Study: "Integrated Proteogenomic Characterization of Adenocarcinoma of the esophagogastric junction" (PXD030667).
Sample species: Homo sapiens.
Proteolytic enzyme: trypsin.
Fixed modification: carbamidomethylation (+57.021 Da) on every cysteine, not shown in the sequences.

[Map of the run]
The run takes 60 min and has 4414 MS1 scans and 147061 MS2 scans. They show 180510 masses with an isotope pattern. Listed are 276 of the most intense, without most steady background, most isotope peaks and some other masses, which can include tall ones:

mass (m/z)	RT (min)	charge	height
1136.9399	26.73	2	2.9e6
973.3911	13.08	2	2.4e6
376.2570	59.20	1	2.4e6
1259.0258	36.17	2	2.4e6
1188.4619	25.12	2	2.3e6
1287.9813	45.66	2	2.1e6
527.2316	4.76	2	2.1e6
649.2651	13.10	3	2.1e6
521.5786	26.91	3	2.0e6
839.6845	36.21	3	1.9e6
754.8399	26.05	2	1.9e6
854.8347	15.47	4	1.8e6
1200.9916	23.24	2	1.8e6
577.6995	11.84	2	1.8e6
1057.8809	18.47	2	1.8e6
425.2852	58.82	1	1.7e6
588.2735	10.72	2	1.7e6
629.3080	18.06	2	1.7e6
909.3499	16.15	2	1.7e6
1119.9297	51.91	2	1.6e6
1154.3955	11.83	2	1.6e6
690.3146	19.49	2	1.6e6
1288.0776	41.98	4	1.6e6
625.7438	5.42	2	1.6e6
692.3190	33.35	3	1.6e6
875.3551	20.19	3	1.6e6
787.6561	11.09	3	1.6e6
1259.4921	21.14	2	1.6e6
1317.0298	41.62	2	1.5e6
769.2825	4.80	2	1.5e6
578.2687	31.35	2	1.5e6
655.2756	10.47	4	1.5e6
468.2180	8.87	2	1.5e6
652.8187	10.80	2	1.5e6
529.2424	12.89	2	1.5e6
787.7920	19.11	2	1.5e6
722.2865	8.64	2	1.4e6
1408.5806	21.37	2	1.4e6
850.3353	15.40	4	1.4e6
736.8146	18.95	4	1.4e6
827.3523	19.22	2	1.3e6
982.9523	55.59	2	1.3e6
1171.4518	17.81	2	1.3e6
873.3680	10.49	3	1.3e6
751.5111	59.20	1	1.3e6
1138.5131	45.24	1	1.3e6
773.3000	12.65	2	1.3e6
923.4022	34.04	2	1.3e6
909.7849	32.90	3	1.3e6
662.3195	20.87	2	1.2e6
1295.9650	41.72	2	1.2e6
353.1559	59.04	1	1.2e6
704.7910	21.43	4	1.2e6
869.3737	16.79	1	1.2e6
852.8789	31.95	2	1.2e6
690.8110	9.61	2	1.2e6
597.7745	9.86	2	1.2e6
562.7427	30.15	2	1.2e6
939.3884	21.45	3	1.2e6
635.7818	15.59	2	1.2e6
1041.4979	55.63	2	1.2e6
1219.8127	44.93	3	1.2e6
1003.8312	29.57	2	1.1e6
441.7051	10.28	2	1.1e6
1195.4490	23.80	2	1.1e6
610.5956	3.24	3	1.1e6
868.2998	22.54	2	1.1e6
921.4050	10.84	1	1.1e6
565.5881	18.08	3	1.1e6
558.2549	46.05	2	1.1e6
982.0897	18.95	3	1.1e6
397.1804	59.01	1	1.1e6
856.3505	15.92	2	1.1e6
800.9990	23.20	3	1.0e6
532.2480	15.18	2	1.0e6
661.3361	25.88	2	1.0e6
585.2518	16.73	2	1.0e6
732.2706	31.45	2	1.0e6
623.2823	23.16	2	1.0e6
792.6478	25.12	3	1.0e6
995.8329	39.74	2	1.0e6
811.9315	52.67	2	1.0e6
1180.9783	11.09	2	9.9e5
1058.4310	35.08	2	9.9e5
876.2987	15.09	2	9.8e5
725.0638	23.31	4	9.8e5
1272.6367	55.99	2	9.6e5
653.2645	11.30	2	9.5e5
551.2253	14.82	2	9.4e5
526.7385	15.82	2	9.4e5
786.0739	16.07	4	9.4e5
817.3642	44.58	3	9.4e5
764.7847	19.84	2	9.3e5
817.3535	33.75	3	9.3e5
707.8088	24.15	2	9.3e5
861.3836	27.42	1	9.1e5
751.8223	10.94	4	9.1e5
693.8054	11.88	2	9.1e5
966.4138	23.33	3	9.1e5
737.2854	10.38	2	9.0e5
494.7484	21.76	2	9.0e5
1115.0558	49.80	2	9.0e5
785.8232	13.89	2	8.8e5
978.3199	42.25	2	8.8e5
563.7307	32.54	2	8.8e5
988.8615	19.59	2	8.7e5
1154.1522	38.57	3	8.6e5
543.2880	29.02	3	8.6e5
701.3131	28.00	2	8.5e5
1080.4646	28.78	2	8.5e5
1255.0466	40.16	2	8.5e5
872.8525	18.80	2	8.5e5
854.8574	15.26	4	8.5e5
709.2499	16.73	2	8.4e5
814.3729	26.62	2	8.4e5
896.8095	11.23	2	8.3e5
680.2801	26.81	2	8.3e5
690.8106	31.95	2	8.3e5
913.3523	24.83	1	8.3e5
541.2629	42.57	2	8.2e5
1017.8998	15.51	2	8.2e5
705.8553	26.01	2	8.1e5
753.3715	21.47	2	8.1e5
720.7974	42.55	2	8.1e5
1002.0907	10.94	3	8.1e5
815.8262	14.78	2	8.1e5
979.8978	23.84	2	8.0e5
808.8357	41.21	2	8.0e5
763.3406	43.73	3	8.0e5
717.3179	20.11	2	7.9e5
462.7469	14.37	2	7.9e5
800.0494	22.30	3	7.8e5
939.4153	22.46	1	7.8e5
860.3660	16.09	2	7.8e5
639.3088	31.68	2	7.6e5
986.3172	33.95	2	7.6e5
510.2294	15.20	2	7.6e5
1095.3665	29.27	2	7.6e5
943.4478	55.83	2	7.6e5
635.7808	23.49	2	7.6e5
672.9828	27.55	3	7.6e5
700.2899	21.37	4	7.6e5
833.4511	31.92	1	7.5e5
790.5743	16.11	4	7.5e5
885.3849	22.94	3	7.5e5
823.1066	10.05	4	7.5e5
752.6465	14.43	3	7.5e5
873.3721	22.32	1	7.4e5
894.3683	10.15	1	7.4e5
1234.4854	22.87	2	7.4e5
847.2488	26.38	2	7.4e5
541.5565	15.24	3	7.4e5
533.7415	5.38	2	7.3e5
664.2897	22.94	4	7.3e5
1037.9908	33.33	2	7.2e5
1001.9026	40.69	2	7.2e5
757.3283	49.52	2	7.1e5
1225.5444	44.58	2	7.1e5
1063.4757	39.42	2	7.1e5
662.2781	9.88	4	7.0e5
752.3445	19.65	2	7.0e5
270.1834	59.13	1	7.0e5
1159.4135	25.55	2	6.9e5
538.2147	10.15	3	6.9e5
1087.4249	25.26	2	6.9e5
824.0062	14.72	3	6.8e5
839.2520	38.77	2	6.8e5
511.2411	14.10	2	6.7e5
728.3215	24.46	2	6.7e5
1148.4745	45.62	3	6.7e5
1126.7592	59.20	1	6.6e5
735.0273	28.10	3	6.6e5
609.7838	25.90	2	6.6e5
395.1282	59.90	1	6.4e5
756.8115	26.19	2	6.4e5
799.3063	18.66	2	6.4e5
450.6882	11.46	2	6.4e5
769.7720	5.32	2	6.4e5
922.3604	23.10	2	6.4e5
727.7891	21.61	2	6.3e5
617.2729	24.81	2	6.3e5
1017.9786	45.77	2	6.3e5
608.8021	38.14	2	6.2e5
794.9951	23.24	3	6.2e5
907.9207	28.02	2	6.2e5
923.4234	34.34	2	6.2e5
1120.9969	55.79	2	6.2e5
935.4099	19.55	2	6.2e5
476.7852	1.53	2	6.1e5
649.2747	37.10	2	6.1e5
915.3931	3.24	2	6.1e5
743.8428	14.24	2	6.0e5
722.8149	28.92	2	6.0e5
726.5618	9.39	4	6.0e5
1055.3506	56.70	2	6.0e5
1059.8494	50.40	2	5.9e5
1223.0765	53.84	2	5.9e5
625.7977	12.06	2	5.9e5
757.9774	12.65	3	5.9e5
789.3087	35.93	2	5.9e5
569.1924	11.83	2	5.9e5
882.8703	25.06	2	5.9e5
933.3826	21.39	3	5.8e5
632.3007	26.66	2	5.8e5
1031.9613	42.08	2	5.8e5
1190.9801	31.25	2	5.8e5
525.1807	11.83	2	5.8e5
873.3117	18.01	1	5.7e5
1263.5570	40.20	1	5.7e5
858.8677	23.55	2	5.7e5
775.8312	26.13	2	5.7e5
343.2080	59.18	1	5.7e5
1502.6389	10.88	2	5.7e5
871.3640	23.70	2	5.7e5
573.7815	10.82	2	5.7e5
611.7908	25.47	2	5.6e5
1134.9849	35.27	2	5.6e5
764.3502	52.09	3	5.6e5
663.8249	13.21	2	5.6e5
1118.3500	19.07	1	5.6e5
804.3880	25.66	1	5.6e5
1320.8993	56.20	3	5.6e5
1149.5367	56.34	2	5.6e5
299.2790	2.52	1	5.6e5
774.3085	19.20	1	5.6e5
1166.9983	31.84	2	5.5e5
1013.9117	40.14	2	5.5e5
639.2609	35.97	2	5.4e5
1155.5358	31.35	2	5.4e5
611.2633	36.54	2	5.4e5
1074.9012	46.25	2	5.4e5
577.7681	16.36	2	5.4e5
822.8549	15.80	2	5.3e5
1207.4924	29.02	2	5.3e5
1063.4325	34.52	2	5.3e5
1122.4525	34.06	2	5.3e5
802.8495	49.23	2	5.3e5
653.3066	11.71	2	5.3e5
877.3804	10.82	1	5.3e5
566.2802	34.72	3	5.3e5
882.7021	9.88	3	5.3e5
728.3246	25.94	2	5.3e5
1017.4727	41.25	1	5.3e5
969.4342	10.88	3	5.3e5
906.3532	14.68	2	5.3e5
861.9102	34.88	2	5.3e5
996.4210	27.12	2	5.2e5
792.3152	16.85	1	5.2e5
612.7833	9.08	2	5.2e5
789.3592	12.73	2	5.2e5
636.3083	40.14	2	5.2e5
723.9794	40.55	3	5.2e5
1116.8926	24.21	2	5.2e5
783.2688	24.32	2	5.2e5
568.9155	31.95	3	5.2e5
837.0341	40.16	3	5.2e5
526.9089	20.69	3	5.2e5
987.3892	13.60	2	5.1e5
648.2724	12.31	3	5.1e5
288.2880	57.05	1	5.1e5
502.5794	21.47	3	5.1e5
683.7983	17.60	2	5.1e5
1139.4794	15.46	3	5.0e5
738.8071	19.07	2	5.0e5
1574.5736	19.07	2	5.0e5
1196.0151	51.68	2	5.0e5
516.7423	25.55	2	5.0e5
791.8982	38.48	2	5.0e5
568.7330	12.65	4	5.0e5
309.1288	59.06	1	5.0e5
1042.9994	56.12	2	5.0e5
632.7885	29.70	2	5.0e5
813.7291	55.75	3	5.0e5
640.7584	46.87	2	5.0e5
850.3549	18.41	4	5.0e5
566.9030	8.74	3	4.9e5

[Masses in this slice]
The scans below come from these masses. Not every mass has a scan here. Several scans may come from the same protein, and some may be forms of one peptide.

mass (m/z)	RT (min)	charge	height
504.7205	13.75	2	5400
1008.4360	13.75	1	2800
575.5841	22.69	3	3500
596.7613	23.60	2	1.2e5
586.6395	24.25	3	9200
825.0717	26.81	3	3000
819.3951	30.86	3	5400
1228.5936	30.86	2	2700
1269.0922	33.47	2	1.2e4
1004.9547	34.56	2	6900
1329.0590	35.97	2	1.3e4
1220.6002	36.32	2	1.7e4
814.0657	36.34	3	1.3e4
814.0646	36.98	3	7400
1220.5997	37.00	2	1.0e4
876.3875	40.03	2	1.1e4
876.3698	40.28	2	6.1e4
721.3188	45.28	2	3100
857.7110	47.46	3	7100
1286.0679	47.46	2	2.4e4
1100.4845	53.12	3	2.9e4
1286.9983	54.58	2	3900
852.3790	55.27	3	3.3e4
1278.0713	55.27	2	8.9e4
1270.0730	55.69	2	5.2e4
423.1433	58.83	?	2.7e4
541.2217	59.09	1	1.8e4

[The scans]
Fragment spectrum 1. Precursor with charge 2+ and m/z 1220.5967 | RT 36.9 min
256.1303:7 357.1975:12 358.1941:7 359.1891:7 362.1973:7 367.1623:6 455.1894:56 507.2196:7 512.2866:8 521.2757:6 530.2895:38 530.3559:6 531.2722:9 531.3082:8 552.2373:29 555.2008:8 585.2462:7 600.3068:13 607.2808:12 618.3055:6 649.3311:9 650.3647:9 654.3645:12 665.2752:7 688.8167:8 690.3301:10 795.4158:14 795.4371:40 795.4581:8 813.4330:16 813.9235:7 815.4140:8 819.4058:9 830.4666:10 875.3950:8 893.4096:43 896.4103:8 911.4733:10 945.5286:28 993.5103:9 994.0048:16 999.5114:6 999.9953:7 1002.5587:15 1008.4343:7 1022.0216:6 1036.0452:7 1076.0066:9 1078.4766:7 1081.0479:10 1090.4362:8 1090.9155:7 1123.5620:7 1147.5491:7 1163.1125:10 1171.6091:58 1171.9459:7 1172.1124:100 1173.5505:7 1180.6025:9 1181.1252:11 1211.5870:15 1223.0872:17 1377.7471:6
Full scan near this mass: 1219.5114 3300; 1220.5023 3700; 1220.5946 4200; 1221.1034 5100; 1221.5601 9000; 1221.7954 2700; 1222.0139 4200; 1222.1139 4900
Marked peaks: internal-PAS (256.1303); internal-PMK (357.1975); y(3)+ (362.1973); b(4)+ (455.1894); y(5)-H2O+ (512.2866); y(5)+ (530.2895); b(5)+ (552.2373); y(11)++ (618.3055); internal-PMKPIS (654.3645); b(6)-H2O+ (665.2752); y(8)-H3PO4+ (795.4371); b(15)-H2O++ (813.9235); y(15)++ (815.4140); y(16)-H3PO4++ (830.4666); y(8)-H2O+ (875.3950); y(8)+ (893.4096); y(18)++ (993.5103); y(18)++ 13C (994.0048); y(9)+ (1008.4343); b(21)++ (1147.5491); precursor-H3PO4++ (1171.6091); precursor-H3PO4++ 13C (1172.1124); precursor-H2O++ (1211.5870)
Leading candidate: [Gln->pyro-Glu]-QSQQPMKPISPVKDPVS[Phospho]PASQK
Confidence in the match: high
Other contenders: none
From: TP53-binding protein 1 (TP53BP1, Q12888)

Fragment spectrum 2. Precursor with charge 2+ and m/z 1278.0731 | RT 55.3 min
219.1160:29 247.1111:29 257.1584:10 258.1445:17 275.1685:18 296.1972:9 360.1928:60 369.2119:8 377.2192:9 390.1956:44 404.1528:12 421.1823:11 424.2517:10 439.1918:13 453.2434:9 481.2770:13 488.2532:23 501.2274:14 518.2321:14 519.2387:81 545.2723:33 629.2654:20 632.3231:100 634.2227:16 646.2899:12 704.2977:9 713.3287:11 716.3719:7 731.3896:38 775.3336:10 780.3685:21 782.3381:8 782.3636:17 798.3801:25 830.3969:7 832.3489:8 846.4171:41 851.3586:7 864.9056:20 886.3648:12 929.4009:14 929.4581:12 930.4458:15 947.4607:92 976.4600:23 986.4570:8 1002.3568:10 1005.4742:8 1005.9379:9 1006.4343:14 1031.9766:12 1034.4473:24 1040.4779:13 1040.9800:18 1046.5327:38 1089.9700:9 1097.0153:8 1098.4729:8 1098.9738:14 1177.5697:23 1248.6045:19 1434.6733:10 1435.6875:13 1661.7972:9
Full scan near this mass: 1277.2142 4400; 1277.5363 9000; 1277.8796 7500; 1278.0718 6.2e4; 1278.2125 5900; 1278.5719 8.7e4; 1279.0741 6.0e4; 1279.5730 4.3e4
Marked peaks: a(2)+ (219.1160); b(2)+ (247.1111); y(2)-H2O+ (257.1584); y(2)-NH3+ (258.1445); y(2)+ (275.1685); b(3)-CH4SO+ (296.1972); b(3)+ (360.1928); y(3)+ (390.1956); b(4)-CH4SO+ (424.2517); b(5)-CH4SO+ (481.2770); b(4)+ (488.2532); y(4)-H2O+ (501.2274); y(4)+ (519.2387); b(5)+ (545.2723); y(5)+ (632.3231); internal-PSS[Phospho]PQG (634.2227); y(6)+ (731.3896); b(8)-H3PO4+ (798.3801); y(15)++ (830.3969); y(7)+ (846.4171); y(16)-H3PO4++ (864.9056); y(8)-H2O+ (929.4581); y(8)-NH3+ (930.4458); y(8)+ (947.4607); y(18)++ (1005.9379); y(18)++ 13C (1006.4343); y(19)++ (1034.4473); y(9)+ (1046.5327); y(20)-NH3++ (1089.9700); y(20)++ (1098.4729); y(20)++ 13C (1098.9738); y(10)+ (1177.5697); y(11)+ (1248.6045); y(13)+ (1434.6733); y(13)+ 13C (1435.6875)
Leading candidate: M[Oxidation]VIQGPSS[Phospho]PQGEAMVTDVLEDQK
Confidence in the match: high
Other contenders: none
From: TP53-binding protein 1 (TP53BP1, Q12888)

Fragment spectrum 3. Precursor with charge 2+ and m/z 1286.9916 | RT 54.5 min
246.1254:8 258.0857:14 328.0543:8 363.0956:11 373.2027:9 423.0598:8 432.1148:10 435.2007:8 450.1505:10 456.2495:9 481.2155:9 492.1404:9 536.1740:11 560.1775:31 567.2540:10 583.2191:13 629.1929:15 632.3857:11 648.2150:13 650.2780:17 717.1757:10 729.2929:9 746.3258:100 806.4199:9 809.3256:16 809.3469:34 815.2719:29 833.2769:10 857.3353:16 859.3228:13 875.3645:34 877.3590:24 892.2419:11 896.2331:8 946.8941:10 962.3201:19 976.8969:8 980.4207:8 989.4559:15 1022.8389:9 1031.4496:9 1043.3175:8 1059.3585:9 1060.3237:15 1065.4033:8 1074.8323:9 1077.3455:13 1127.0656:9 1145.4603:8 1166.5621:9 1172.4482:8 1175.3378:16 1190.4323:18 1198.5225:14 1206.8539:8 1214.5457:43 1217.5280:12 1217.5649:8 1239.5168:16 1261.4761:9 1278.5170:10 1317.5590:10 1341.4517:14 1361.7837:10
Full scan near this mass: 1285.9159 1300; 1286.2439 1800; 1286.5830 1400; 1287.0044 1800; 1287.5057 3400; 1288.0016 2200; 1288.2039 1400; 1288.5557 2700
Marked peaks: b(3)+ (363.0956); b(4)-H3PO4+ (432.1148); b(5)-H3PO4+ (560.1775); y(6)-NH3+ (729.2929); y(6)+ (746.3258); b(7)-H3PO4+ (833.2769); y(7)+ (875.3645); b(8)-H3PO4+ (962.3201); b(8)+ (1060.3237); b(9)-H3PO4+ (1077.3455); b(9)+ (1175.3378); b(10)-H3PO4+ (1190.4323); y(10)+ (1214.5457); b(11)-H3PO4+ (1261.4761); b(11)-H2O+ (1341.4517)
Leading candidate: CSDS[Phospho]QSWEDIAPEIEPCAENR
Confidence in the match: moderate
Other contenders: CSDSQS[Phospho]WEDIAPEIEPCAENR (very low)
From: TP53-binding protein 1 (TP53BP1, Q12888)

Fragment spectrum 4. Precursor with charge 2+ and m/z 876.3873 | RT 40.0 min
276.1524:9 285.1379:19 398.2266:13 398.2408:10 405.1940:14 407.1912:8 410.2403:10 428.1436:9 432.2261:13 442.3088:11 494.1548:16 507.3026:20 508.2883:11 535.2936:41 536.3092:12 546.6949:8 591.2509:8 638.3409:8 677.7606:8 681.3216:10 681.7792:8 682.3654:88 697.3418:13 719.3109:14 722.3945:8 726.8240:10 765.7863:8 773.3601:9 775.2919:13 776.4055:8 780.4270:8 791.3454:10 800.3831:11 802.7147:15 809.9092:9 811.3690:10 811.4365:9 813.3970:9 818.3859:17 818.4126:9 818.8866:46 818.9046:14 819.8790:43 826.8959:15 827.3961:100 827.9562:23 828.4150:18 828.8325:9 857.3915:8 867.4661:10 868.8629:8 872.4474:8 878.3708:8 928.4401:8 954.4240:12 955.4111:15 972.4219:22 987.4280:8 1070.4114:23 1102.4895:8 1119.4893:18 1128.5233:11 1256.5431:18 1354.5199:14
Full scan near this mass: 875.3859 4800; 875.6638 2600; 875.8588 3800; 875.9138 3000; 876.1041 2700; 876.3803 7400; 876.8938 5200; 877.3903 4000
Marked peaks: y(2)+ (276.1524); b(4)+ (398.2408); y(3)+ (405.1940); a(5)+ (507.3026); b(5)+ (535.2936); y(5)+ (591.2509); y(11)++ (677.7606); b(6)+ (682.3654); y(6)+ (719.3109); precursor-H3PO4++ (827.3961); y(9)-H3PO4+ (972.4219); y(9)+ (1070.4114); y(10)-H3PO4+ (1119.4893); y(11)-H3PO4+ (1256.5431); y(11)+ (1354.5199)
Leading candidate: GNLLHFPS[Phospho]SQGEEEK
Confidence in the match: low
Other contenders: GNLLHFPSS[Phospho]QGEEEK (low)
From: TP53-binding protein 1 (TP53BP1, Q12888)

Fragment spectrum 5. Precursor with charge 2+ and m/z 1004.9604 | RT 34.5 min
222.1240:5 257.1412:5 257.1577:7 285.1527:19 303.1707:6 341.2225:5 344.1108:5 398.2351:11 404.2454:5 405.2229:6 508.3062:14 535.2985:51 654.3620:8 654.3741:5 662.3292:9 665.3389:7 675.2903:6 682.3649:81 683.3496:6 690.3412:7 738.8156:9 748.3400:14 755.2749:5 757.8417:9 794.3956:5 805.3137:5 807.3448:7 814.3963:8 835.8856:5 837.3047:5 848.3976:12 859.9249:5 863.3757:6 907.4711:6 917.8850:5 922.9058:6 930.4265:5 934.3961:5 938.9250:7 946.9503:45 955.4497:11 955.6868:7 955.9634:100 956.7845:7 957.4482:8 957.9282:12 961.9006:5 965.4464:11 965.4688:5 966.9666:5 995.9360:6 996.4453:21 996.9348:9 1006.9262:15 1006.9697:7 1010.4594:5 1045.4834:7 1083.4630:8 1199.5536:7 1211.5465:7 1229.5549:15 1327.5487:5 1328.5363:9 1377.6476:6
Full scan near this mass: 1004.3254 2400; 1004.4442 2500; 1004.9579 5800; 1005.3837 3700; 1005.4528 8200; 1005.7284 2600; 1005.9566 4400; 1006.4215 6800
Marked peaks: a(3)+ (257.1577); b(3)+ (285.1527); b(4)+ (398.2351); y(3)+ (404.2454); b(5)+ (535.2985); a(6)+ (654.3741); y(5)+ (662.3292); b(6)-NH3+ (665.3389); b(6)+ (682.3649); b(13)++ (738.8156); y(7)+ (848.3976); b(16)-H2O++ (922.9058); precursor-H3PO4++ (955.9634); precursor-H2O++ (995.9360); precursor-NH3++ (996.4453); y(9)-H3PO4+ (1045.4834); y(11)-H3PO4+ (1229.5549); y(11)+ (1327.5487)
Leading candidate: GNLLHFPSS[Phospho]QGEEEKEK
Confidence in the match: moderate
Other contenders: GNLLHFPS[Phospho]SQGEEEKEK (very low)
From: TP53-binding protein 1 (TP53BP1, Q12888)

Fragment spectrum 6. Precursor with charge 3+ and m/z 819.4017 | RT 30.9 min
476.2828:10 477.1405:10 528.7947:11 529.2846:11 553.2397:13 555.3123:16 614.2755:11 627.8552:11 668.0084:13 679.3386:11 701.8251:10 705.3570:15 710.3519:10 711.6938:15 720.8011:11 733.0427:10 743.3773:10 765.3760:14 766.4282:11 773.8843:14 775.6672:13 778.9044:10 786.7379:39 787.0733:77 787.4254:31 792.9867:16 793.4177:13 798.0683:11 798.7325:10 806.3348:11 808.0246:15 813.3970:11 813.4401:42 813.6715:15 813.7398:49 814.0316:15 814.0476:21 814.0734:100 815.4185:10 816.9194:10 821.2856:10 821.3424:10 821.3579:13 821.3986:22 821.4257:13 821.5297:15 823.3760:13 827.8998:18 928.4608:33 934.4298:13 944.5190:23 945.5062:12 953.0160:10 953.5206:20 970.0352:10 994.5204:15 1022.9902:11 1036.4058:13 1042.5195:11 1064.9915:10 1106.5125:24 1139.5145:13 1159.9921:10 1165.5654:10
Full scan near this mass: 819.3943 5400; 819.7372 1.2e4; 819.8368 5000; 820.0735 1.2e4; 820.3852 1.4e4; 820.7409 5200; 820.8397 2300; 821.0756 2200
Marked peaks: y(10)++ (528.7947); y(13)-NH3++ (701.8251); y(13)++ (710.3519); y(15)-H3PO4++ (766.4282); precursor-H3PO4+++ (786.7379); precursor-H3PO4+++ 13C (787.0733); precursor-CH4SO+++ (798.0683); precursor-H2O+++ (813.3970); y(8)+ (813.4401); precursor-NH3+++ (813.7398); precursor-NH3+++ 13C (814.0734); y(15)++ (815.4185); y(9)+ (928.4608); b(20)-H3PO4++ (1042.5195); b(10)-H3PO4+ (1106.5125)
Leading candidate: [Gln->pyro-Glu]-QSQQPM[Oxidation]KPIS[Phospho]PVKDPVSPASQK
Confidence in the match: high
Other contenders: none
From: TP53-binding protein 1 (TP53BP1, Q12888)

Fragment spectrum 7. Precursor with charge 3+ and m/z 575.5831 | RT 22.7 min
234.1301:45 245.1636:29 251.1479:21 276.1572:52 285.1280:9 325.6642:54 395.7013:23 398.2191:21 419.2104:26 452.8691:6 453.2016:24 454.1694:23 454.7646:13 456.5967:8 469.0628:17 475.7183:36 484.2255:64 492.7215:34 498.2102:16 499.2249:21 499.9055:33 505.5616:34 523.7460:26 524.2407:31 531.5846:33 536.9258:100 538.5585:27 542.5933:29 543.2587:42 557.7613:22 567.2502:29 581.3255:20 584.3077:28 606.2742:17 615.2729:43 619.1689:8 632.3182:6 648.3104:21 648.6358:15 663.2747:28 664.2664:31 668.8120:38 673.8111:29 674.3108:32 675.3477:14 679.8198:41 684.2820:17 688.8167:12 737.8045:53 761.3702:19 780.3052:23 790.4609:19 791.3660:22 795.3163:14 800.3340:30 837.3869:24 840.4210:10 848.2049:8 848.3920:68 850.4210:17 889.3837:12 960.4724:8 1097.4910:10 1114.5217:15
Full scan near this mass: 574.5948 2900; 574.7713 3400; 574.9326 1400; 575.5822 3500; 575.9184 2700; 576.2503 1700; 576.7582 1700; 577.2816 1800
Marked peaks: b(2)+ (251.1479); y(2)+ (276.1572); b(3)+ (398.2191); y(11)-H3PO4++ (615.2729); y(11)++ (664.2664); y(12)-H3PO4++ (688.8167); y(12)++ (737.8045); y(6)+ (791.3660); y(7)+ (848.3920)
Leading candidate: LHFPS[Phospho]SQGEEEKEK
Confidence in the match: very low
Other contenders: LHFPSS[Phospho]QGEEEKEK (very low)
From: TP53-binding protein 1 (TP53BP1, Q12888), if the peptide is right

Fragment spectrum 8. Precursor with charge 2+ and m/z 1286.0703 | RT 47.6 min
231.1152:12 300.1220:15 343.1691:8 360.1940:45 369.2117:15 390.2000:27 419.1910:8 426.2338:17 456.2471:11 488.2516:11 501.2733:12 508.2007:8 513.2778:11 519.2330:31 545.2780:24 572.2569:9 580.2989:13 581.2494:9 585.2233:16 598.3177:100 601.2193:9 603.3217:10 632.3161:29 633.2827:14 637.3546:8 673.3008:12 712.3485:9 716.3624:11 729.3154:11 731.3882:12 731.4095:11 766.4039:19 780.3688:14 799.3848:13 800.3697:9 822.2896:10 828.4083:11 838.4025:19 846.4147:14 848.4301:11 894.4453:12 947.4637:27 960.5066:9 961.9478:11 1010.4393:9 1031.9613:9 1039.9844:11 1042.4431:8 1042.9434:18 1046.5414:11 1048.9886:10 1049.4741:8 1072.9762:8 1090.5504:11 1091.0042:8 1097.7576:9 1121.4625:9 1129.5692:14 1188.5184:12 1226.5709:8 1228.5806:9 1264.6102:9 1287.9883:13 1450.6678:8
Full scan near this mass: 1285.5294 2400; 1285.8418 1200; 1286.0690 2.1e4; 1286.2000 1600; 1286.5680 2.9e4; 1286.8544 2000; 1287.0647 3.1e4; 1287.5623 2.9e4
Compared with scan 2, the neutral mass is about 15.99 Da heavier. The peaks in common include scan 2's b(5)+, y(3)+, y(4)+, y(5)+, y(6)+, y(7)+, y(8)+ and y(9)+. Moved by the same mass, divided by the ion's charge: scan 2's y(11)+ to 1264.6102, y(13)+ to 1450.6678, y(15)++ to 838.4025, y(19)++ to 1042.4431.
Marked peaks: b(3)+ (360.1940); y(3)+ (390.2000); internal-AM[Oxidation]VT (419.1910); b(4)+ (488.2516); y(4)+ (519.2330); b(5)+ (545.2780); y(5)+ (632.3161); y(6)+ (731.3882); y(7)-H2O+ (828.4083); y(15)++ (838.4025); y(7)+ (846.4147); y(8)+ (947.4637); y(19)-CH4SO++ (1010.4393); y(19)++ (1042.4431); y(19)++ 13C (1042.9434); y(9)+ (1046.5414); b(10)+ (1121.4625); y(10)-CH4SO+ (1129.5692); y(11)+ (1264.6102); y(13)+ (1450.6678)
Leading candidate: M[Oxidation]VIQGPSS[Phospho]PQGEAM[Oxidation]VTDVLEDQK
Confidence in the match: moderate
Other contenders: M[Oxidation]VIQGPS[Phospho]SPQGEAM[Oxidation]VTDVLEDQK (very low)
From: TP53-binding protein 1 (TP53BP1, Q12888)

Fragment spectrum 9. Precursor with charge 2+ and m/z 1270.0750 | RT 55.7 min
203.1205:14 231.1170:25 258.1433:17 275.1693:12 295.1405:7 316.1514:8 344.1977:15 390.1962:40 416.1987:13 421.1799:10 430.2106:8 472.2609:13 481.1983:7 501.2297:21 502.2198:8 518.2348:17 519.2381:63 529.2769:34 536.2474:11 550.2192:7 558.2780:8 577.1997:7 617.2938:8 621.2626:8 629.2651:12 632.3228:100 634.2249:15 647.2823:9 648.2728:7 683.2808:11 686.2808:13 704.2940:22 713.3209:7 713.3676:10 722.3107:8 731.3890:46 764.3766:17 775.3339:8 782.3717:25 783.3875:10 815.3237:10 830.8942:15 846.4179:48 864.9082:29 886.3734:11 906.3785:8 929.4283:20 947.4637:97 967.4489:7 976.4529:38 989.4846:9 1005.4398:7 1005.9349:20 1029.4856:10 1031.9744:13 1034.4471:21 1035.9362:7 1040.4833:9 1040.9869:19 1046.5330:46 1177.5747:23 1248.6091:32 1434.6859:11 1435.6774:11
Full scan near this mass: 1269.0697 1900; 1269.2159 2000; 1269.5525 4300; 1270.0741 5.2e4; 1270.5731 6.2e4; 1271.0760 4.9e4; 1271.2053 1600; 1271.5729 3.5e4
Against scan 2, the neutral mass is about 16.00 Da lighter. Recurring here: scan 2's y(7)+, y(8)+, y(9)+, y(10)+, y(11)+, y(13)+, y(18)++ and y(19)++. Shifted by that mass: that scan's b(2)+ to 231.1170, b(3)+ to 344.1977, b(4)+ to 472.2609, b(5)+ to 529.2769.
Marked peaks: a(2)+ (203.1205); b(2)+ (231.1170); y(2)-NH3+ (258.1433); y(2)+ (275.1693); internal-VTD (316.1514); b(3)+ (344.1977); y(3)+ (390.1962); b(4)+ (472.2609); y(4)-H2O+ (501.2297); y(4)+ (519.2381); b(5)+ (529.2769); internal-PSS[Phospho]PQ (577.1997); y(5)+ (632.3228); internal-PSS[Phospho]PQG (634.2249); b(7)+ (713.3676); y(6)+ (731.3890); y(7)+ (846.4179); y(16)-H3PO4++ (864.9082); y(8)+ (947.4637); y(18)++ (1005.9349); y(19)++ (1034.4471); y(9)+ (1046.5330); y(10)+ (1177.5747); y(11)+ (1248.6091); y(13)+ (1434.6859); y(13)+ 13C (1435.6774)
Leading candidate: MVIQGPSS[Phospho]PQGEAMVTDVLEDQK
Confidence in the match: very high
Other contenders: none
From: TP53-binding protein 1 (TP53BP1, Q12888)

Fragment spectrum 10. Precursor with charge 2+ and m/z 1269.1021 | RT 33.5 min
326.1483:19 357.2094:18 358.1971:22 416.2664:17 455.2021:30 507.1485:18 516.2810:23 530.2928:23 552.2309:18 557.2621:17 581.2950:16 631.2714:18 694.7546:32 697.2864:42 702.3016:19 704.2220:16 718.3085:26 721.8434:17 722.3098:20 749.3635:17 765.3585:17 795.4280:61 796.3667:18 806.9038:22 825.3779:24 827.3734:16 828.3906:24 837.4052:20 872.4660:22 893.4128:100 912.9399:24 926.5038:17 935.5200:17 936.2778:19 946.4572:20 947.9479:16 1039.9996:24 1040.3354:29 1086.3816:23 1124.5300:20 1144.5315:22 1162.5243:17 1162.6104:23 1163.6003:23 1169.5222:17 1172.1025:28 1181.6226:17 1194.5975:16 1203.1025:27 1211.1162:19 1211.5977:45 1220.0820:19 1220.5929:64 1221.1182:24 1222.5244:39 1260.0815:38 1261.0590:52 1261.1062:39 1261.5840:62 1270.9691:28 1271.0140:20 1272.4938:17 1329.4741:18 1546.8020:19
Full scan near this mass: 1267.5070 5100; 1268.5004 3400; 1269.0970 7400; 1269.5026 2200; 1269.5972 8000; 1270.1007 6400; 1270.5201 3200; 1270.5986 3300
Marked peaks: b(3)-H2O+ (326.1483); y(5)+ (530.2928); b(5)-NH3+ (552.2309); y(6)+ (697.2864); y(8)-H3PO4+ (795.4280); y(7)+ (796.3667); b(7)+ (828.3906); y(8)+ (893.4128); precursor-H2O++ (1260.0815); b(14)-H3PO4+ (1546.8020)
Leading candidate: QSQQPMKPIS[Phospho]PVKDPVS[Phospho]PASQK
Confidence in the match: low
Other contenders: QSQQPMKPIS[Phospho]PVKDPVSPAS[Phospho]QK (very low)
From: TP53-binding protein 1 (TP53BP1, Q12888), if the peptide is right

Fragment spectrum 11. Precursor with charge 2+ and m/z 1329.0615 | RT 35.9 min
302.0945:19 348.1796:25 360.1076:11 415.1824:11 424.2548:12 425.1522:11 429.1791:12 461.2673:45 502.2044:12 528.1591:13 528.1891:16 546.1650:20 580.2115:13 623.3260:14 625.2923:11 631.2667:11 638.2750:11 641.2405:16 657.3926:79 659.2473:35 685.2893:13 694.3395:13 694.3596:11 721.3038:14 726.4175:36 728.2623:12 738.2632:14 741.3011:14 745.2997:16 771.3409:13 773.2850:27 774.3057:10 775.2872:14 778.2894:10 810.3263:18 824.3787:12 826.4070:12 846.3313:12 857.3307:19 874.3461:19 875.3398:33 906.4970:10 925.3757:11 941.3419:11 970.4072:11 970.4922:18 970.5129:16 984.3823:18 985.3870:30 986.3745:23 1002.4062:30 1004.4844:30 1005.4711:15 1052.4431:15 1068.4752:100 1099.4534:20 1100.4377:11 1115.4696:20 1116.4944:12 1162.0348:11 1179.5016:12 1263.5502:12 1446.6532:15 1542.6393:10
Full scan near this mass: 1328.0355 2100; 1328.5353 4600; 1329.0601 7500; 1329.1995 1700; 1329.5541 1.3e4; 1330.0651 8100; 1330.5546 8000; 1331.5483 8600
Marked peaks: internal-EDG (302.0945); y(3)+ (348.1796); internal-PVLN (424.2548); y(4)+ (461.2673); b(6)-H2O+ (641.2405); y(6)+ (657.3926); b(6)+ (659.2473); y(7)-H3PO4+ (726.4175); a(7)+ (745.2997); b(7)+ (773.2850); y(7)+ (824.3787); b(8)-NH3+ (857.3307); b(8)+ (874.3461); y(9)-H3PO4+ (970.5129); b(9)-H2O+ (984.3823); b(9)-NH3+ (985.3870); b(9)+ (1002.4062); y(9)+ (1068.4752); b(10)+ (1115.4696); y(10)-H2O+ (1179.5016); y(13)+ (1542.6393)
Leading candidate: IDEDGENTQIEDTEPM[Oxidation]S[Phospho]PVLNSK
Confidence in the match: high
Other contenders: none
From: TP53-binding protein 1 (TP53BP1, Q12888)

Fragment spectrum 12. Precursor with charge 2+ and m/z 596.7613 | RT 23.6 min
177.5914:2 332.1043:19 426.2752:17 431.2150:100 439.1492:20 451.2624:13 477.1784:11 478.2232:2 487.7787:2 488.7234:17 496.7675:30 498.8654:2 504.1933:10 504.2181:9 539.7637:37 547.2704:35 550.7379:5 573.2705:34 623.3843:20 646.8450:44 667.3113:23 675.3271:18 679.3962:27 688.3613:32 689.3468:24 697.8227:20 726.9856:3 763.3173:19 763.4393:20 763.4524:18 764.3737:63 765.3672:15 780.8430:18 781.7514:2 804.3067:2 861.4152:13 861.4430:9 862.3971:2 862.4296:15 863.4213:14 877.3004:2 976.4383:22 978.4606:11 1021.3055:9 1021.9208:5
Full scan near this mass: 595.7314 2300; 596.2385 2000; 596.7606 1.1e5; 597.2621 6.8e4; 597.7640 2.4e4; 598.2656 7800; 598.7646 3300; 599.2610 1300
Marked peaks: b(3)+ (332.1043); y(7)++ (431.2150); y(8)++ (488.7234); y(5)+ (667.3113); y(7)-H3PO4+ (763.4524); y(6)+ (764.3737); y(7)+ (861.4152); y(8)+ (976.4383)
Leading candidate: SEDPPTT[Phospho]PIR
Confidence in the match: moderate
Other contenders: SEDPPT[Phospho]TPIR (very low)
From: TP53-binding protein 1 (TP53BP1, Q12888)

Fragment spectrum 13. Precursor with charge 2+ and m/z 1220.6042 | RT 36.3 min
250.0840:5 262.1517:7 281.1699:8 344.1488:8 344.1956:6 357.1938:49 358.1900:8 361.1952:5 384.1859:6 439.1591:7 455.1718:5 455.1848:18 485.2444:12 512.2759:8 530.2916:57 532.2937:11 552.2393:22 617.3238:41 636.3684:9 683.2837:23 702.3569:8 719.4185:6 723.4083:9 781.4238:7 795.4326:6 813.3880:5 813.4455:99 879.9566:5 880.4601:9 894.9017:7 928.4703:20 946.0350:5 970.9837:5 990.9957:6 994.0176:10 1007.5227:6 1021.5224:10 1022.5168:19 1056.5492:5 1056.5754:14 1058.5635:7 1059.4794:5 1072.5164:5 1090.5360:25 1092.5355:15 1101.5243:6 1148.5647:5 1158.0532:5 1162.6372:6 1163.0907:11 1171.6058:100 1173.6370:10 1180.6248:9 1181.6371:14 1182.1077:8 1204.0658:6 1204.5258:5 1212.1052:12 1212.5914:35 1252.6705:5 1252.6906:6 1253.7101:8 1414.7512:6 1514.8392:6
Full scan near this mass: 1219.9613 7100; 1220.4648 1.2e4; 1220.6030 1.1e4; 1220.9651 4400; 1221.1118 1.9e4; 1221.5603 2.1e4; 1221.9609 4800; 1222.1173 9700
Same precursor as scan 1. A modification may sit on another residue here, which would move the fragments between the two sites. Recurring here: scan 1's b(4)+, b(5)+ and y(5)+.
Marked peaks: y(3)-H2O+ (344.1956); internal-PMK (357.1938); internal-PASQ (384.1859); b(4)+ (455.1848); y(5)-H2O+ (512.2759); y(5)+ (530.2916); b(5)+ (552.2393); y(6)+ (617.3238); internal-PVKDPV (636.3684); b(6)+ (683.2837); internal-PIS[Phospho]PVK (702.3569); y(8)-H2O+ (795.4326); y(8)+ (813.4455); y(9)+ (928.4703); b(9)+ (1021.5224); y(10)+ (1056.5754); b(10)-H3PO4+ (1090.5360); precursor-H3PO4++ (1171.6058); y(12)+ (1252.6906); b(13)-H3PO4+ (1414.7512)
Leading candidate: [Gln->pyro-Glu]-QSQQPMKPIS[Phospho]PVKDPVSPASQK
Confidence in the match: very high
Other contenders: none
From: TP53-binding protein 1 (TP53BP1, Q12888)

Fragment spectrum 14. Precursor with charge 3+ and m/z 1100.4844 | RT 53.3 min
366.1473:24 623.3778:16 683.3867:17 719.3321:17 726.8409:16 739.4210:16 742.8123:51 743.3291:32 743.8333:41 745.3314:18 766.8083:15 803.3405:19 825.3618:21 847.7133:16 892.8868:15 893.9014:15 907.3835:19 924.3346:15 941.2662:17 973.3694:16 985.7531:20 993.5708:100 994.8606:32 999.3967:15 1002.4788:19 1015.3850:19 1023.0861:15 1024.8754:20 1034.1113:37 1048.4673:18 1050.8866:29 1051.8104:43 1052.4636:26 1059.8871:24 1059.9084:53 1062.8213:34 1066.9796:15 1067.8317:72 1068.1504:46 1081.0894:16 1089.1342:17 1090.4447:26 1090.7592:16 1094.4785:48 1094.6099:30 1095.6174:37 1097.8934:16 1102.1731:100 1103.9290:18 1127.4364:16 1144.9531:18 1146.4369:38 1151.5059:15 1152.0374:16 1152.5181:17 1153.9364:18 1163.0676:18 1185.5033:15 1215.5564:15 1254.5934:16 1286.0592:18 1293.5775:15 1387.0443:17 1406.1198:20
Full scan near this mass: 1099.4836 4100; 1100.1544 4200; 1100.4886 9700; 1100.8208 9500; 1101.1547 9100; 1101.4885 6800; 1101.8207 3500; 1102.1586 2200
Marked peaks: y(5)+ (623.3778); y(13)++ (683.3867); b(15)-H3PO4++ (766.8083); b(17)++ (924.3346); y(9)+ (993.5708); b(19)-H2O++ (1015.3850); b(20)-H2O++ (1050.8866); b(20)++ (1059.9084); precursor-H3PO4+++ (1067.8317); precursor-H2O+++ (1094.4785); y(10)+ (1094.6099); y(10)+ 13C (1095.6174); b(22)-H2O++ (1144.9531); b(22)++ (1153.9364); y(22)++ (1163.0676); b(27)-NH3++ (1387.0443)
Leading candidate: TVSSDGCST[Phospho]PSREEGGCSLASTPATTLHLLQ
Confidence in the match: very low
Other contenders: TVSSDGCS[Phospho]TPSREEGGCSLASTPATTLHLLQ (very low); TVSS[Phospho]DGCSTPSREEGGCSLASTPATTLHLLQ (very low); TVS[Phospho]SDGCSTPSREEGGCSLASTPATTLHLLQ (very low)
From: TP53-binding protein 1 (TP53BP1, Q12888), if the peptide is right

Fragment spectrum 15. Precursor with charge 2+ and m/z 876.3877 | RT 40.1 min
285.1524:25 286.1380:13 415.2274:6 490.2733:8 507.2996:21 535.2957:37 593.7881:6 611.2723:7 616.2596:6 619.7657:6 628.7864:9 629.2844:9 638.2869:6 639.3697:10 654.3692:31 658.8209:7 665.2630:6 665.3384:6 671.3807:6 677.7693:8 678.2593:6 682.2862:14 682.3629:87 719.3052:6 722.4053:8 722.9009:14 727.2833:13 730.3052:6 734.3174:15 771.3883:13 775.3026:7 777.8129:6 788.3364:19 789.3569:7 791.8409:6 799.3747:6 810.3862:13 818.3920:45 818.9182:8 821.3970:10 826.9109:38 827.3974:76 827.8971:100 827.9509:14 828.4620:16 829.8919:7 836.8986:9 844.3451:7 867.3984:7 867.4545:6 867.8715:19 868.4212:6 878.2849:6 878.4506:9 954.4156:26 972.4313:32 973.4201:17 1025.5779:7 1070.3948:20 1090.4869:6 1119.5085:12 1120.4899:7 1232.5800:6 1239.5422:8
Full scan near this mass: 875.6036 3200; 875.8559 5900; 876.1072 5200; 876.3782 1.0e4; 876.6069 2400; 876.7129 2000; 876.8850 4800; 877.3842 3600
Marked peaks: b(3)+ (285.1524); a(5)+ (507.2996); b(5)+ (535.2957); y(11)-H3PO4++ (628.7864); y(11)-H3PO4++ 13C (629.2844); a(6)+ (654.3692); b(6)-NH3+ (665.3384); y(11)++ (677.7693); b(6)+ (682.3629); y(6)+ (719.3052); b(13)-NH3++ (730.3052); y(12)++ (734.3174); y(7)-H3PO4+ (788.3364); precursor-H3PO4++ (827.3974); precursor-H3PO4++ 13C (827.8971); precursor-NH3++ (867.8715); y(9)-H3PO4+ (972.4313); y(9)+ (1070.3948); y(10)-H3PO4+ (1119.5085)
Leading candidate: GNLLHFPSS[Phospho]QGEEEK
Confidence in the match: low
Other contenders: GNLLHFPS[Phospho]SQGEEEK (very low)
From: TP53-binding protein 1 (TP53BP1, Q12888)

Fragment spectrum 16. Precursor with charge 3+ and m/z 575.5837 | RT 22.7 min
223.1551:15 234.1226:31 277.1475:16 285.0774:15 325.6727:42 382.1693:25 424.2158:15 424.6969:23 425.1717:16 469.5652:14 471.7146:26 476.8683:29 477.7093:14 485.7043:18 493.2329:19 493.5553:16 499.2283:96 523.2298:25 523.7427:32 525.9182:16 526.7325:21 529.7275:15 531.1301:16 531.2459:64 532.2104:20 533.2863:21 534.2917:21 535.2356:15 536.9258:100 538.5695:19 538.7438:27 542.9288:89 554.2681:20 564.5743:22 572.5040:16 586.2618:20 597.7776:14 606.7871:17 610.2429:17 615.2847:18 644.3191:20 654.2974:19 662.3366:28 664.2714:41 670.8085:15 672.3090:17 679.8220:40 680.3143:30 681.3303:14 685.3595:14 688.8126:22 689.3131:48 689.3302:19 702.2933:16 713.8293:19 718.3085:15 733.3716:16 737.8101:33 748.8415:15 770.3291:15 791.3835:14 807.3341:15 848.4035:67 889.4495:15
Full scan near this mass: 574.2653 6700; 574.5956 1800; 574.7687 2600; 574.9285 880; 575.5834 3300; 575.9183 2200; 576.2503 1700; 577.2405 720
Marked peaks: a(2)+ (223.1551); y(7)++ (424.6969); y(9)-NH3++ (523.7427); b(9)++ (532.2104); y(4)+ (533.2863); precursor-H3PO4+++ (542.9288); y(11)-H3PO4++ (615.2847); y(5)-H2O+ (644.3191); y(5)+ (662.3366); y(11)++ (664.2714); y(12)-H3PO4++ (688.8126); y(12)++ (737.8101); y(6)+ (791.3835); y(7)+ (848.4035)
Leading candidate: LHFPS[Phospho]SQGEEEKEK
Confidence in the match: low
Other contenders: LHFPSS[Phospho]QGEEEKEK (very low)
From: TP53-binding protein 1 (TP53BP1, Q12888), if the peptide is right

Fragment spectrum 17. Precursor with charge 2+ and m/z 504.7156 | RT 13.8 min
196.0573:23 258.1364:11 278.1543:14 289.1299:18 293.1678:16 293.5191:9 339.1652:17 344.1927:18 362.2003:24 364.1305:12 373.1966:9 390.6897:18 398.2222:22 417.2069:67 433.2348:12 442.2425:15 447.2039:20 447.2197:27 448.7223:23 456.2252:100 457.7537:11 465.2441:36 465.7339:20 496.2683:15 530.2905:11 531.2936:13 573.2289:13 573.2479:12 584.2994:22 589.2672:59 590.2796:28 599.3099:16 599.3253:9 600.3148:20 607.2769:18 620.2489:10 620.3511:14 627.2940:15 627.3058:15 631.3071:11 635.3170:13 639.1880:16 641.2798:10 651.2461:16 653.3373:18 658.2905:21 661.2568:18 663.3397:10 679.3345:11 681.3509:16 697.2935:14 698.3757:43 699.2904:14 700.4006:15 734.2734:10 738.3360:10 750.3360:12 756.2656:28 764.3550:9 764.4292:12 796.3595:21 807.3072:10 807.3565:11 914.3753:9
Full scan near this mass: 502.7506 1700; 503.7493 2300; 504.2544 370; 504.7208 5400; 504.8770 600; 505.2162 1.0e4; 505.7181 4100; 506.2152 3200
Marked peaks: y(3)-H2O+ (344.1927); y(3)+ (362.2003); y(8)-H3PO4++ (398.2222); y(4)+ (433.2348); y(8)++ (447.2039); y(5)+ (530.2905); y(6)-H3PO4+ (599.3099); y(6)+ (697.2935); y(7)-H3PO4+ (698.3757); b(7)+ (734.2734); b(8)-H3PO4+ (764.3550); y(7)+ (796.3595)
Leading candidate: DPVS[Phospho]PASQK
Confidence in the match: very high
Other contenders: none
From: TP53-binding protein 1 (TP53BP1, Q12888)

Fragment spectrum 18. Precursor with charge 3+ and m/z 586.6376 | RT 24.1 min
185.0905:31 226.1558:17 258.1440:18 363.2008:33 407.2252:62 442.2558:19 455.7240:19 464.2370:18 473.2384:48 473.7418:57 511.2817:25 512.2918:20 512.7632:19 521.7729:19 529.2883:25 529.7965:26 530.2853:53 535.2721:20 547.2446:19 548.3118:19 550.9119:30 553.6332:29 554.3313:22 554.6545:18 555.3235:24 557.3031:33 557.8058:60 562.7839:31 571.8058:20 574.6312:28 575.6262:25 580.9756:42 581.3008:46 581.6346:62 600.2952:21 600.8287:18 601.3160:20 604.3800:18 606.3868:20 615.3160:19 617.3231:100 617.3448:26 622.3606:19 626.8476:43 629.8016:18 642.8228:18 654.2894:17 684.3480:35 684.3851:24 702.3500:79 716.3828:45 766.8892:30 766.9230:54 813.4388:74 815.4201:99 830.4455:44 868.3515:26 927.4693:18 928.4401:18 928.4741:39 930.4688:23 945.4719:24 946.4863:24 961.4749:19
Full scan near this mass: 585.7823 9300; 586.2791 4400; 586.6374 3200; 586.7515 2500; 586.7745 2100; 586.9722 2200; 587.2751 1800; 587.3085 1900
Relative to scan 13, this peptide measures about 682.30 Da lighter. The peaks in common include that scan's y(5)+, y(6)+, y(8)+ and y(9)+.
Marked peaks: internal-SP (185.0905); b(2)+ (226.1558); y(2)-NH3+ (258.1440); y(8)++ (407.2252); b(8)-H2O++ (464.2370); b(8)++ (473.2384); b(8)++ 13C (473.7418); y(5)-H2O+ (512.2918); b(9)-H2O++ (512.7632); b(9)++ (521.7729); y(5)+ (530.2853); b(10)-NH3++ (562.7839); precursor-NH3+++ (580.9756); y(6)-NH3+ (600.2952); b(6)-H3PO4+ (604.3800); y(6)+ (617.3231); y(12)++ (626.8476); b(6)-H2O+ (684.3480); b(6)+ (702.3500); y(7)+ (716.3828); y(14)++ (766.8892); y(8)+ (813.4388); y(15)++ (815.4201); b(7)+ (830.4455); b(8)-H2O+ (927.4693); b(8)-NH3+ (928.4401); y(9)+ (928.4741); b(8)+ (945.4719)
Leading candidate: KPIS[Phospho]PVKDPVSPASQK
Confidence in the match: very high
Other contenders: none
From: TP53-binding protein 1 (TP53BP1, Q12888)

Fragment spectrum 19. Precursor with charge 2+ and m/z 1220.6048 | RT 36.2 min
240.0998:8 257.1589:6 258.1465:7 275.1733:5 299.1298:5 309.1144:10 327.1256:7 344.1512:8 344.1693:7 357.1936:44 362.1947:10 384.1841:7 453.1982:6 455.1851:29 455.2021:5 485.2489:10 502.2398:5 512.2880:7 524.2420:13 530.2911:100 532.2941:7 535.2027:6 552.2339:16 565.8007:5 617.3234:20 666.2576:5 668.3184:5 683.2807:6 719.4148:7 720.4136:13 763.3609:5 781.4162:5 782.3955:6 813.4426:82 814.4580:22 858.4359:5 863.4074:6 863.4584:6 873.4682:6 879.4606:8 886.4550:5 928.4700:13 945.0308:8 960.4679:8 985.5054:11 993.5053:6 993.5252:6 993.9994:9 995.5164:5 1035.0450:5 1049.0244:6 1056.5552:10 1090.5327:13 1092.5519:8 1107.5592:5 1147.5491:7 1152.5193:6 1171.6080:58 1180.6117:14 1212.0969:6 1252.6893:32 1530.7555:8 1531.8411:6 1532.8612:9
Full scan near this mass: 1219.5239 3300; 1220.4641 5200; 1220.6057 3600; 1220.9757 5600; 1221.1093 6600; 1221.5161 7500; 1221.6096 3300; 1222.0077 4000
Same precursor as scan 13 and at about the same time. Shared peaks include that scan's b(5)+, b(6)+, y(5)+, y(6)+, y(8)+, y(9)+, y(10)+ and y(12)+.
Marked peaks: y(2)-H2O+ (257.1589); y(2)-NH3+ (258.1465); y(2)+ (275.1733); a(3)+ (299.1298); b(3)-H2O+ (309.1144); b(3)+ (327.1256); internal-PMK (357.1936); internal-PASQ (384.1841); b(4)+ (455.1851); internal-QPMK (485.2489); y(5)-H2O+ (512.2880); a(5)+ (524.2420); y(5)+ (530.2911); b(5)+ (552.2339); y(6)+ (617.3234); b(6)-NH3+ (666.2576); b(6)+ (683.2807); y(8)+ (813.4426); b(16)-H3PO4++ (863.4584); y(16)++ (879.4606); y(9)+ (928.4700); y(18)++ (993.5053); y(18)++ 13C (993.9994); y(19)-NH3++ (1049.0244); y(10)+ (1056.5552); b(10)-H3PO4+ (1090.5327); b(21)++ (1147.5491); precursor-H3PO4++ (1171.6080); precursor-NH3++ (1212.0969); y(12)+ (1252.6893); y(15)-H3PO4+ (1531.8411)
Leading candidate: [Gln->pyro-Glu]-QSQQPMKPIS[Phospho]PVKDPVSPASQK
Confidence in the match: very high
Other contenders: none
From: TP53-binding protein 1 (TP53BP1, Q12888)

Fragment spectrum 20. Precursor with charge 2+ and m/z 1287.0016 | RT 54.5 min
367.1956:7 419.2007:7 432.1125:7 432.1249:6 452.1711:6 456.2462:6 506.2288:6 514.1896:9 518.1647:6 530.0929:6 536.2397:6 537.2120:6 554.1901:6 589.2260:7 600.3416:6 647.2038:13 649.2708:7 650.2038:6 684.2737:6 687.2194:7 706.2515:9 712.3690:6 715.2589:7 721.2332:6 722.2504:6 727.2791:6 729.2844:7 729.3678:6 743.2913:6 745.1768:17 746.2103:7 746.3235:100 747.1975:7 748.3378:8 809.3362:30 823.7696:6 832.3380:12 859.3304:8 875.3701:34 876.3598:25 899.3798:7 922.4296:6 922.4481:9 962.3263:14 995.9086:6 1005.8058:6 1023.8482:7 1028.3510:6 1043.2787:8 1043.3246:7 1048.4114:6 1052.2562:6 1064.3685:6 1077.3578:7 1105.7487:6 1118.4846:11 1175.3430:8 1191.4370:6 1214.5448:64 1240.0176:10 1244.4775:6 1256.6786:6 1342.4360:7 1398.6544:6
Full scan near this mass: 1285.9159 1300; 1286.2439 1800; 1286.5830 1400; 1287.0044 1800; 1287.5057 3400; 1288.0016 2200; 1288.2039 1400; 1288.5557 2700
Marked peaks: b(4)-H3PO4+ (432.1125); b(4)+ (530.0929); b(6)-H3PO4+ (647.2038); y(5)+ (649.2708); y(6)-NH3+ (729.2844); b(6)+ (745.1768); y(6)+ (746.3235); y(13)-H2O++ (748.3378); y(7)+ (875.3701); b(8)-H3PO4+ (962.3263); b(8)-NH3+ (1043.2787); b(9)-H3PO4+ (1077.3578); b(9)+ (1175.3430); y(10)+ (1214.5448); b(11)-NH3+ (1342.4360); y(12)+ (1398.6544)
Leading candidate: CSDS[Phospho]QSWEDIAPEIEPCAENR
Confidence in the match: low
Other contenders: CS[Phospho]DSQSWEDIAPEIEPCAENR (very low); CSDSQS[Phospho]WEDIAPEIEPCAENR (very low)
From: TP53-binding protein 1 (TP53BP1, Q12888)

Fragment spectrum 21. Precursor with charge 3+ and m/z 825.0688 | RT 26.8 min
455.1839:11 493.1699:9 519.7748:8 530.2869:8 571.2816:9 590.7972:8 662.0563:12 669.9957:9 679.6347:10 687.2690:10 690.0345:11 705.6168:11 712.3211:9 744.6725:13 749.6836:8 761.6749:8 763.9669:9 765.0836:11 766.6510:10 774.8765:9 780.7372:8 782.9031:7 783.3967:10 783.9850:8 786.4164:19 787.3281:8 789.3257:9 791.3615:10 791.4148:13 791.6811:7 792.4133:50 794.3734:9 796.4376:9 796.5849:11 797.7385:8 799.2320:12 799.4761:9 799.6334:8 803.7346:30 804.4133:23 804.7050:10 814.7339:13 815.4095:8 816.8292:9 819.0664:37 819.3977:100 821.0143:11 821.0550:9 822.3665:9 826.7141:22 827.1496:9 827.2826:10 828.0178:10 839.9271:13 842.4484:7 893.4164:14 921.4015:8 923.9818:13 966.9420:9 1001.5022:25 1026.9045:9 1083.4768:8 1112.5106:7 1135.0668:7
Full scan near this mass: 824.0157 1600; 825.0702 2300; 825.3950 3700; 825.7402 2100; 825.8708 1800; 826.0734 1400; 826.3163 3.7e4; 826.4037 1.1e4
Against scan 1, the neutral mass is about 33.01 Da heavier. The peaks in common include that scan's y(5)+, y(8)+ and y(15)++.
Marked peaks: b(4)-NH3+ (455.1839); y(10)-H3PO4++ (519.7748); y(5)+ (530.2869); b(10)++ (571.2816); precursor-H3PO4+++ (792.4133); precursor-CH4SO+++ (803.7346); y(15)++ (815.4095); precursor-H2O+++ (819.0664); precursor-NH3+++ (819.3977); y(8)+ (893.4164); y(18)++ (1001.5022)
Leading candidate: QSQQPM[Oxidation]KPISPVKDPVS[Phospho]PASQK
Confidence in the match: high
Other contenders: none
From: TP53-binding protein 1 (TP53BP1, Q12888)

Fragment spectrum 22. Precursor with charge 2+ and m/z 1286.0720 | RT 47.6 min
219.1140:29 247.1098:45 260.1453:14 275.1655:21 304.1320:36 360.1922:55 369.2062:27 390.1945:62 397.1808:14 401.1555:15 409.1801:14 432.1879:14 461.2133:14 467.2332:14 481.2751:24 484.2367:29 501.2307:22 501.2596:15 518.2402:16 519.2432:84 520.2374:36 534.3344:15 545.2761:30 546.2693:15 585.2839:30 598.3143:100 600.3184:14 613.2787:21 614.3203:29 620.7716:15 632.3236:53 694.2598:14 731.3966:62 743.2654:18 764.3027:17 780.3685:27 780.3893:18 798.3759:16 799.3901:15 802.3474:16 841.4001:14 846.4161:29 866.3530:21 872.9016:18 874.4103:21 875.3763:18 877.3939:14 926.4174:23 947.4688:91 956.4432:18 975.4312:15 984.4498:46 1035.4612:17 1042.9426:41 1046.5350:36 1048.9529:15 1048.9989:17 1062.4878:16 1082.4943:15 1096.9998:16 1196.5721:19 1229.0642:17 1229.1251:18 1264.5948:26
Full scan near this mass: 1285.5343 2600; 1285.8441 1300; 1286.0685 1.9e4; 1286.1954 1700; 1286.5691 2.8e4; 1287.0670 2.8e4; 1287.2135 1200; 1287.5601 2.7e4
Relative to scan 2, this peptide measures about 16.00 Da heavier. The peaks in common include that scan's b(5)+, y(3)+, y(4)+, y(5)+, y(6)+, y(7)+, y(8)+ and y(9)+. Moved by the same mass: scan 2's y(11)+ to 1264.5948.
Marked peaks: a(2)+ (219.1140); b(2)+ (247.1098); b(3)+ (360.1922); y(3)+ (390.1945); b(5)-CH4SO+ (481.2751); y(4)-H2O+ (501.2307); y(4)+ (519.2432); b(5)+ (545.2761); y(5)-H2O+ (614.3203); y(5)+ (632.3236); y(6)+ (731.3966); b(8)-H3PO4+ (798.3759); y(7)+ (846.4161); y(16)-H3PO4++ (872.9016); y(8)+ (947.4688); y(9)+ (1046.5350); y(11)+ (1264.5948)
Leading candidate: M[Oxidation]VIQGPSS[Phospho]PQGEAM[Oxidation]VTDVLEDQK
Confidence in the match: high
Other contenders: M[Oxidation]VIQGPS[Phospho]SPQGEAM[Oxidation]VTDVLEDQK (very low)
From: TP53-binding protein 1 (TP53BP1, Q12888)

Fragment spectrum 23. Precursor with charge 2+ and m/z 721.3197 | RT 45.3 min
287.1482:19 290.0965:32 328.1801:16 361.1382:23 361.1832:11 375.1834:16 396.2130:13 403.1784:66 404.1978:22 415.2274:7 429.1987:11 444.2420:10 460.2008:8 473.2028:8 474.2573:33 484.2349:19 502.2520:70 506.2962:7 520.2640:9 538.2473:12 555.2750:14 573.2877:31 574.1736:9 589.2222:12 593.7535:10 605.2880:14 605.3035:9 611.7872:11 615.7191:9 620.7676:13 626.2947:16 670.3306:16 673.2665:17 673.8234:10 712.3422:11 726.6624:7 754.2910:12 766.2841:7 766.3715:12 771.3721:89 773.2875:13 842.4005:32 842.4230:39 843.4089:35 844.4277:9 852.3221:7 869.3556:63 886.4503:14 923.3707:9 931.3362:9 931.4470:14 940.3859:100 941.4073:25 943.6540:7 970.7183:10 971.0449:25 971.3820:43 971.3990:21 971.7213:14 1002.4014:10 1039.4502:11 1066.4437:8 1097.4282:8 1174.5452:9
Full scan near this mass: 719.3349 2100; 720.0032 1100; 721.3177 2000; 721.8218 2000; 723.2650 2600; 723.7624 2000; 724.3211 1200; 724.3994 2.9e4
Marked peaks: b(3)+ (290.0965); a(4)+ (375.1834); b(4)+ (403.1784); b(5)-H2O+ (484.2349); b(5)+ (502.2520); b(6)-H2O+ (555.2750); b(6)+ (573.2877); y(5)+ (605.3035); b(7)+ (670.3306); y(6)-H2O+ (754.2910); y(7)-H3PO4+ (771.3721); y(8)-H3PO4+ (842.4230); y(7)-NH3+ (852.3221); y(7)+ (869.3556); y(8)-NH3+ (923.3707); y(8)+ (940.3859); y(9)+ (1039.4502)
Leading candidate: SSDLVAPS[Phospho]PDAFR
Confidence in the match: very high
Other contenders: none
From: TP53-binding protein 1 (TP53BP1, Q12888)

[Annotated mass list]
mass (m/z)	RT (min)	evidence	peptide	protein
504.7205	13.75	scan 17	DPVS[Phospho]PASQK	TP53BP1
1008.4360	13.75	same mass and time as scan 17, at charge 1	DPVS[Phospho]PASQK	TP53BP1
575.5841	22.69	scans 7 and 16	LHFPS[Phospho]SQGEEEKEK (only a guess)	TP53BP1, if the peptide is right
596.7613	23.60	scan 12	SEDPPTT[Phospho]PIR (site uncertain)	TP53BP1
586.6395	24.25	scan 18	KPIS[Phospho]PVKDPVSPASQK	TP53BP1
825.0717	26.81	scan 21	QSQQPM[Oxidation]KPISPVKDPVS[Phospho]PASQK	TP53BP1
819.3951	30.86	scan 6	[Gln->pyro-Glu]-QSQQPM[Oxidation]KPIS[Phospho]PVKDPVSPASQK	TP53BP1
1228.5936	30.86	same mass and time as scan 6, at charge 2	[Gln->pyro-Glu]-QSQQPM[Oxidation]KPIS[Phospho]PVKDPVSPASQK	TP53BP1
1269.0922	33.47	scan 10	QSQQPMKPIS[Phospho]PVKDPVS[Phospho]PASQK (uncertain)	TP53BP1, if the peptide is right
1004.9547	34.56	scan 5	GNLLHFPSS[Phospho]QGEEEKEK (site uncertain)	TP53BP1
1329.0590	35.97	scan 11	IDEDGENTQIEDTEPM[Oxidation]S[Phospho]PVLNSK	TP53BP1
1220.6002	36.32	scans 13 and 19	[Gln->pyro-Glu]-QSQQPMKPIS[Phospho]PVKDPVSPASQK	TP53BP1
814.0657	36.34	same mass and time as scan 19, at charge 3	[Gln->pyro-Glu]-QSQQPMKPIS[Phospho]PVKDPVSPASQK	TP53BP1
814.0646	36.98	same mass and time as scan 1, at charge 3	[Gln->pyro-Glu]-QSQQPMKPISPVKDPVS[Phospho]PASQK	TP53BP1
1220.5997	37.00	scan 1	[Gln->pyro-Glu]-QSQQPMKPISPVKDPVS[Phospho]PASQK	TP53BP1
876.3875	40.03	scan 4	GNLLHFPS[Phospho]SQGEEEK (site uncertain)	TP53BP1
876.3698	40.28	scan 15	GNLLHFPSS[Phospho]QGEEEK (site uncertain)	TP53BP1
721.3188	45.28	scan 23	SSDLVAPS[Phospho]PDAFR	TP53BP1
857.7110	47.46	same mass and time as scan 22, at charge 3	M[Oxidation]VIQGPSS[Phospho]PQGEAM[Oxidation]VTDVLEDQK (site uncertain)	TP53BP1
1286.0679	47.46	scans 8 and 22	M[Oxidation]VIQGPSS[Phospho]PQGEAM[Oxidation]VTDVLEDQK (site uncertain)	TP53BP1
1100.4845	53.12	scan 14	TVSSDGCST[Phospho]PSREEGGCSLASTPATTLHLLQ (only a guess)	TP53BP1, if the peptide is right
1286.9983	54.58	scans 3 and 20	CSDS[Phospho]QSWEDIAPEIEPCAENR (site uncertain)	TP53BP1
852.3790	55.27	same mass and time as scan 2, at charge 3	M[Oxidation]VIQGPSS[Phospho]PQGEAMVTDVLEDQK	TP53BP1
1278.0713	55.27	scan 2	M[Oxidation]VIQGPSS[Phospho]PQGEAMVTDVLEDQK	TP53BP1
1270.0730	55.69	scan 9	MVIQGPSS[Phospho]PQGEAMVTDVLEDQK	TP53BP1
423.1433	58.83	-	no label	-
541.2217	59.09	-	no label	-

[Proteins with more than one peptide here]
- Scans 1, 2, 3, 4, 5, 6, 8, 9, 11, 12, 13, 15, 17, 18, 19, 20, 21, 22 and 23: 10 peptides of TP53-binding protein 1 (TP53BP1, Q12888). These scans cover residues 359-371, 536-558, 781-801, 1050-1076 and 1085-1129 of its 1972 residues. Scans 7, 10, 14 and 16 may belong here too.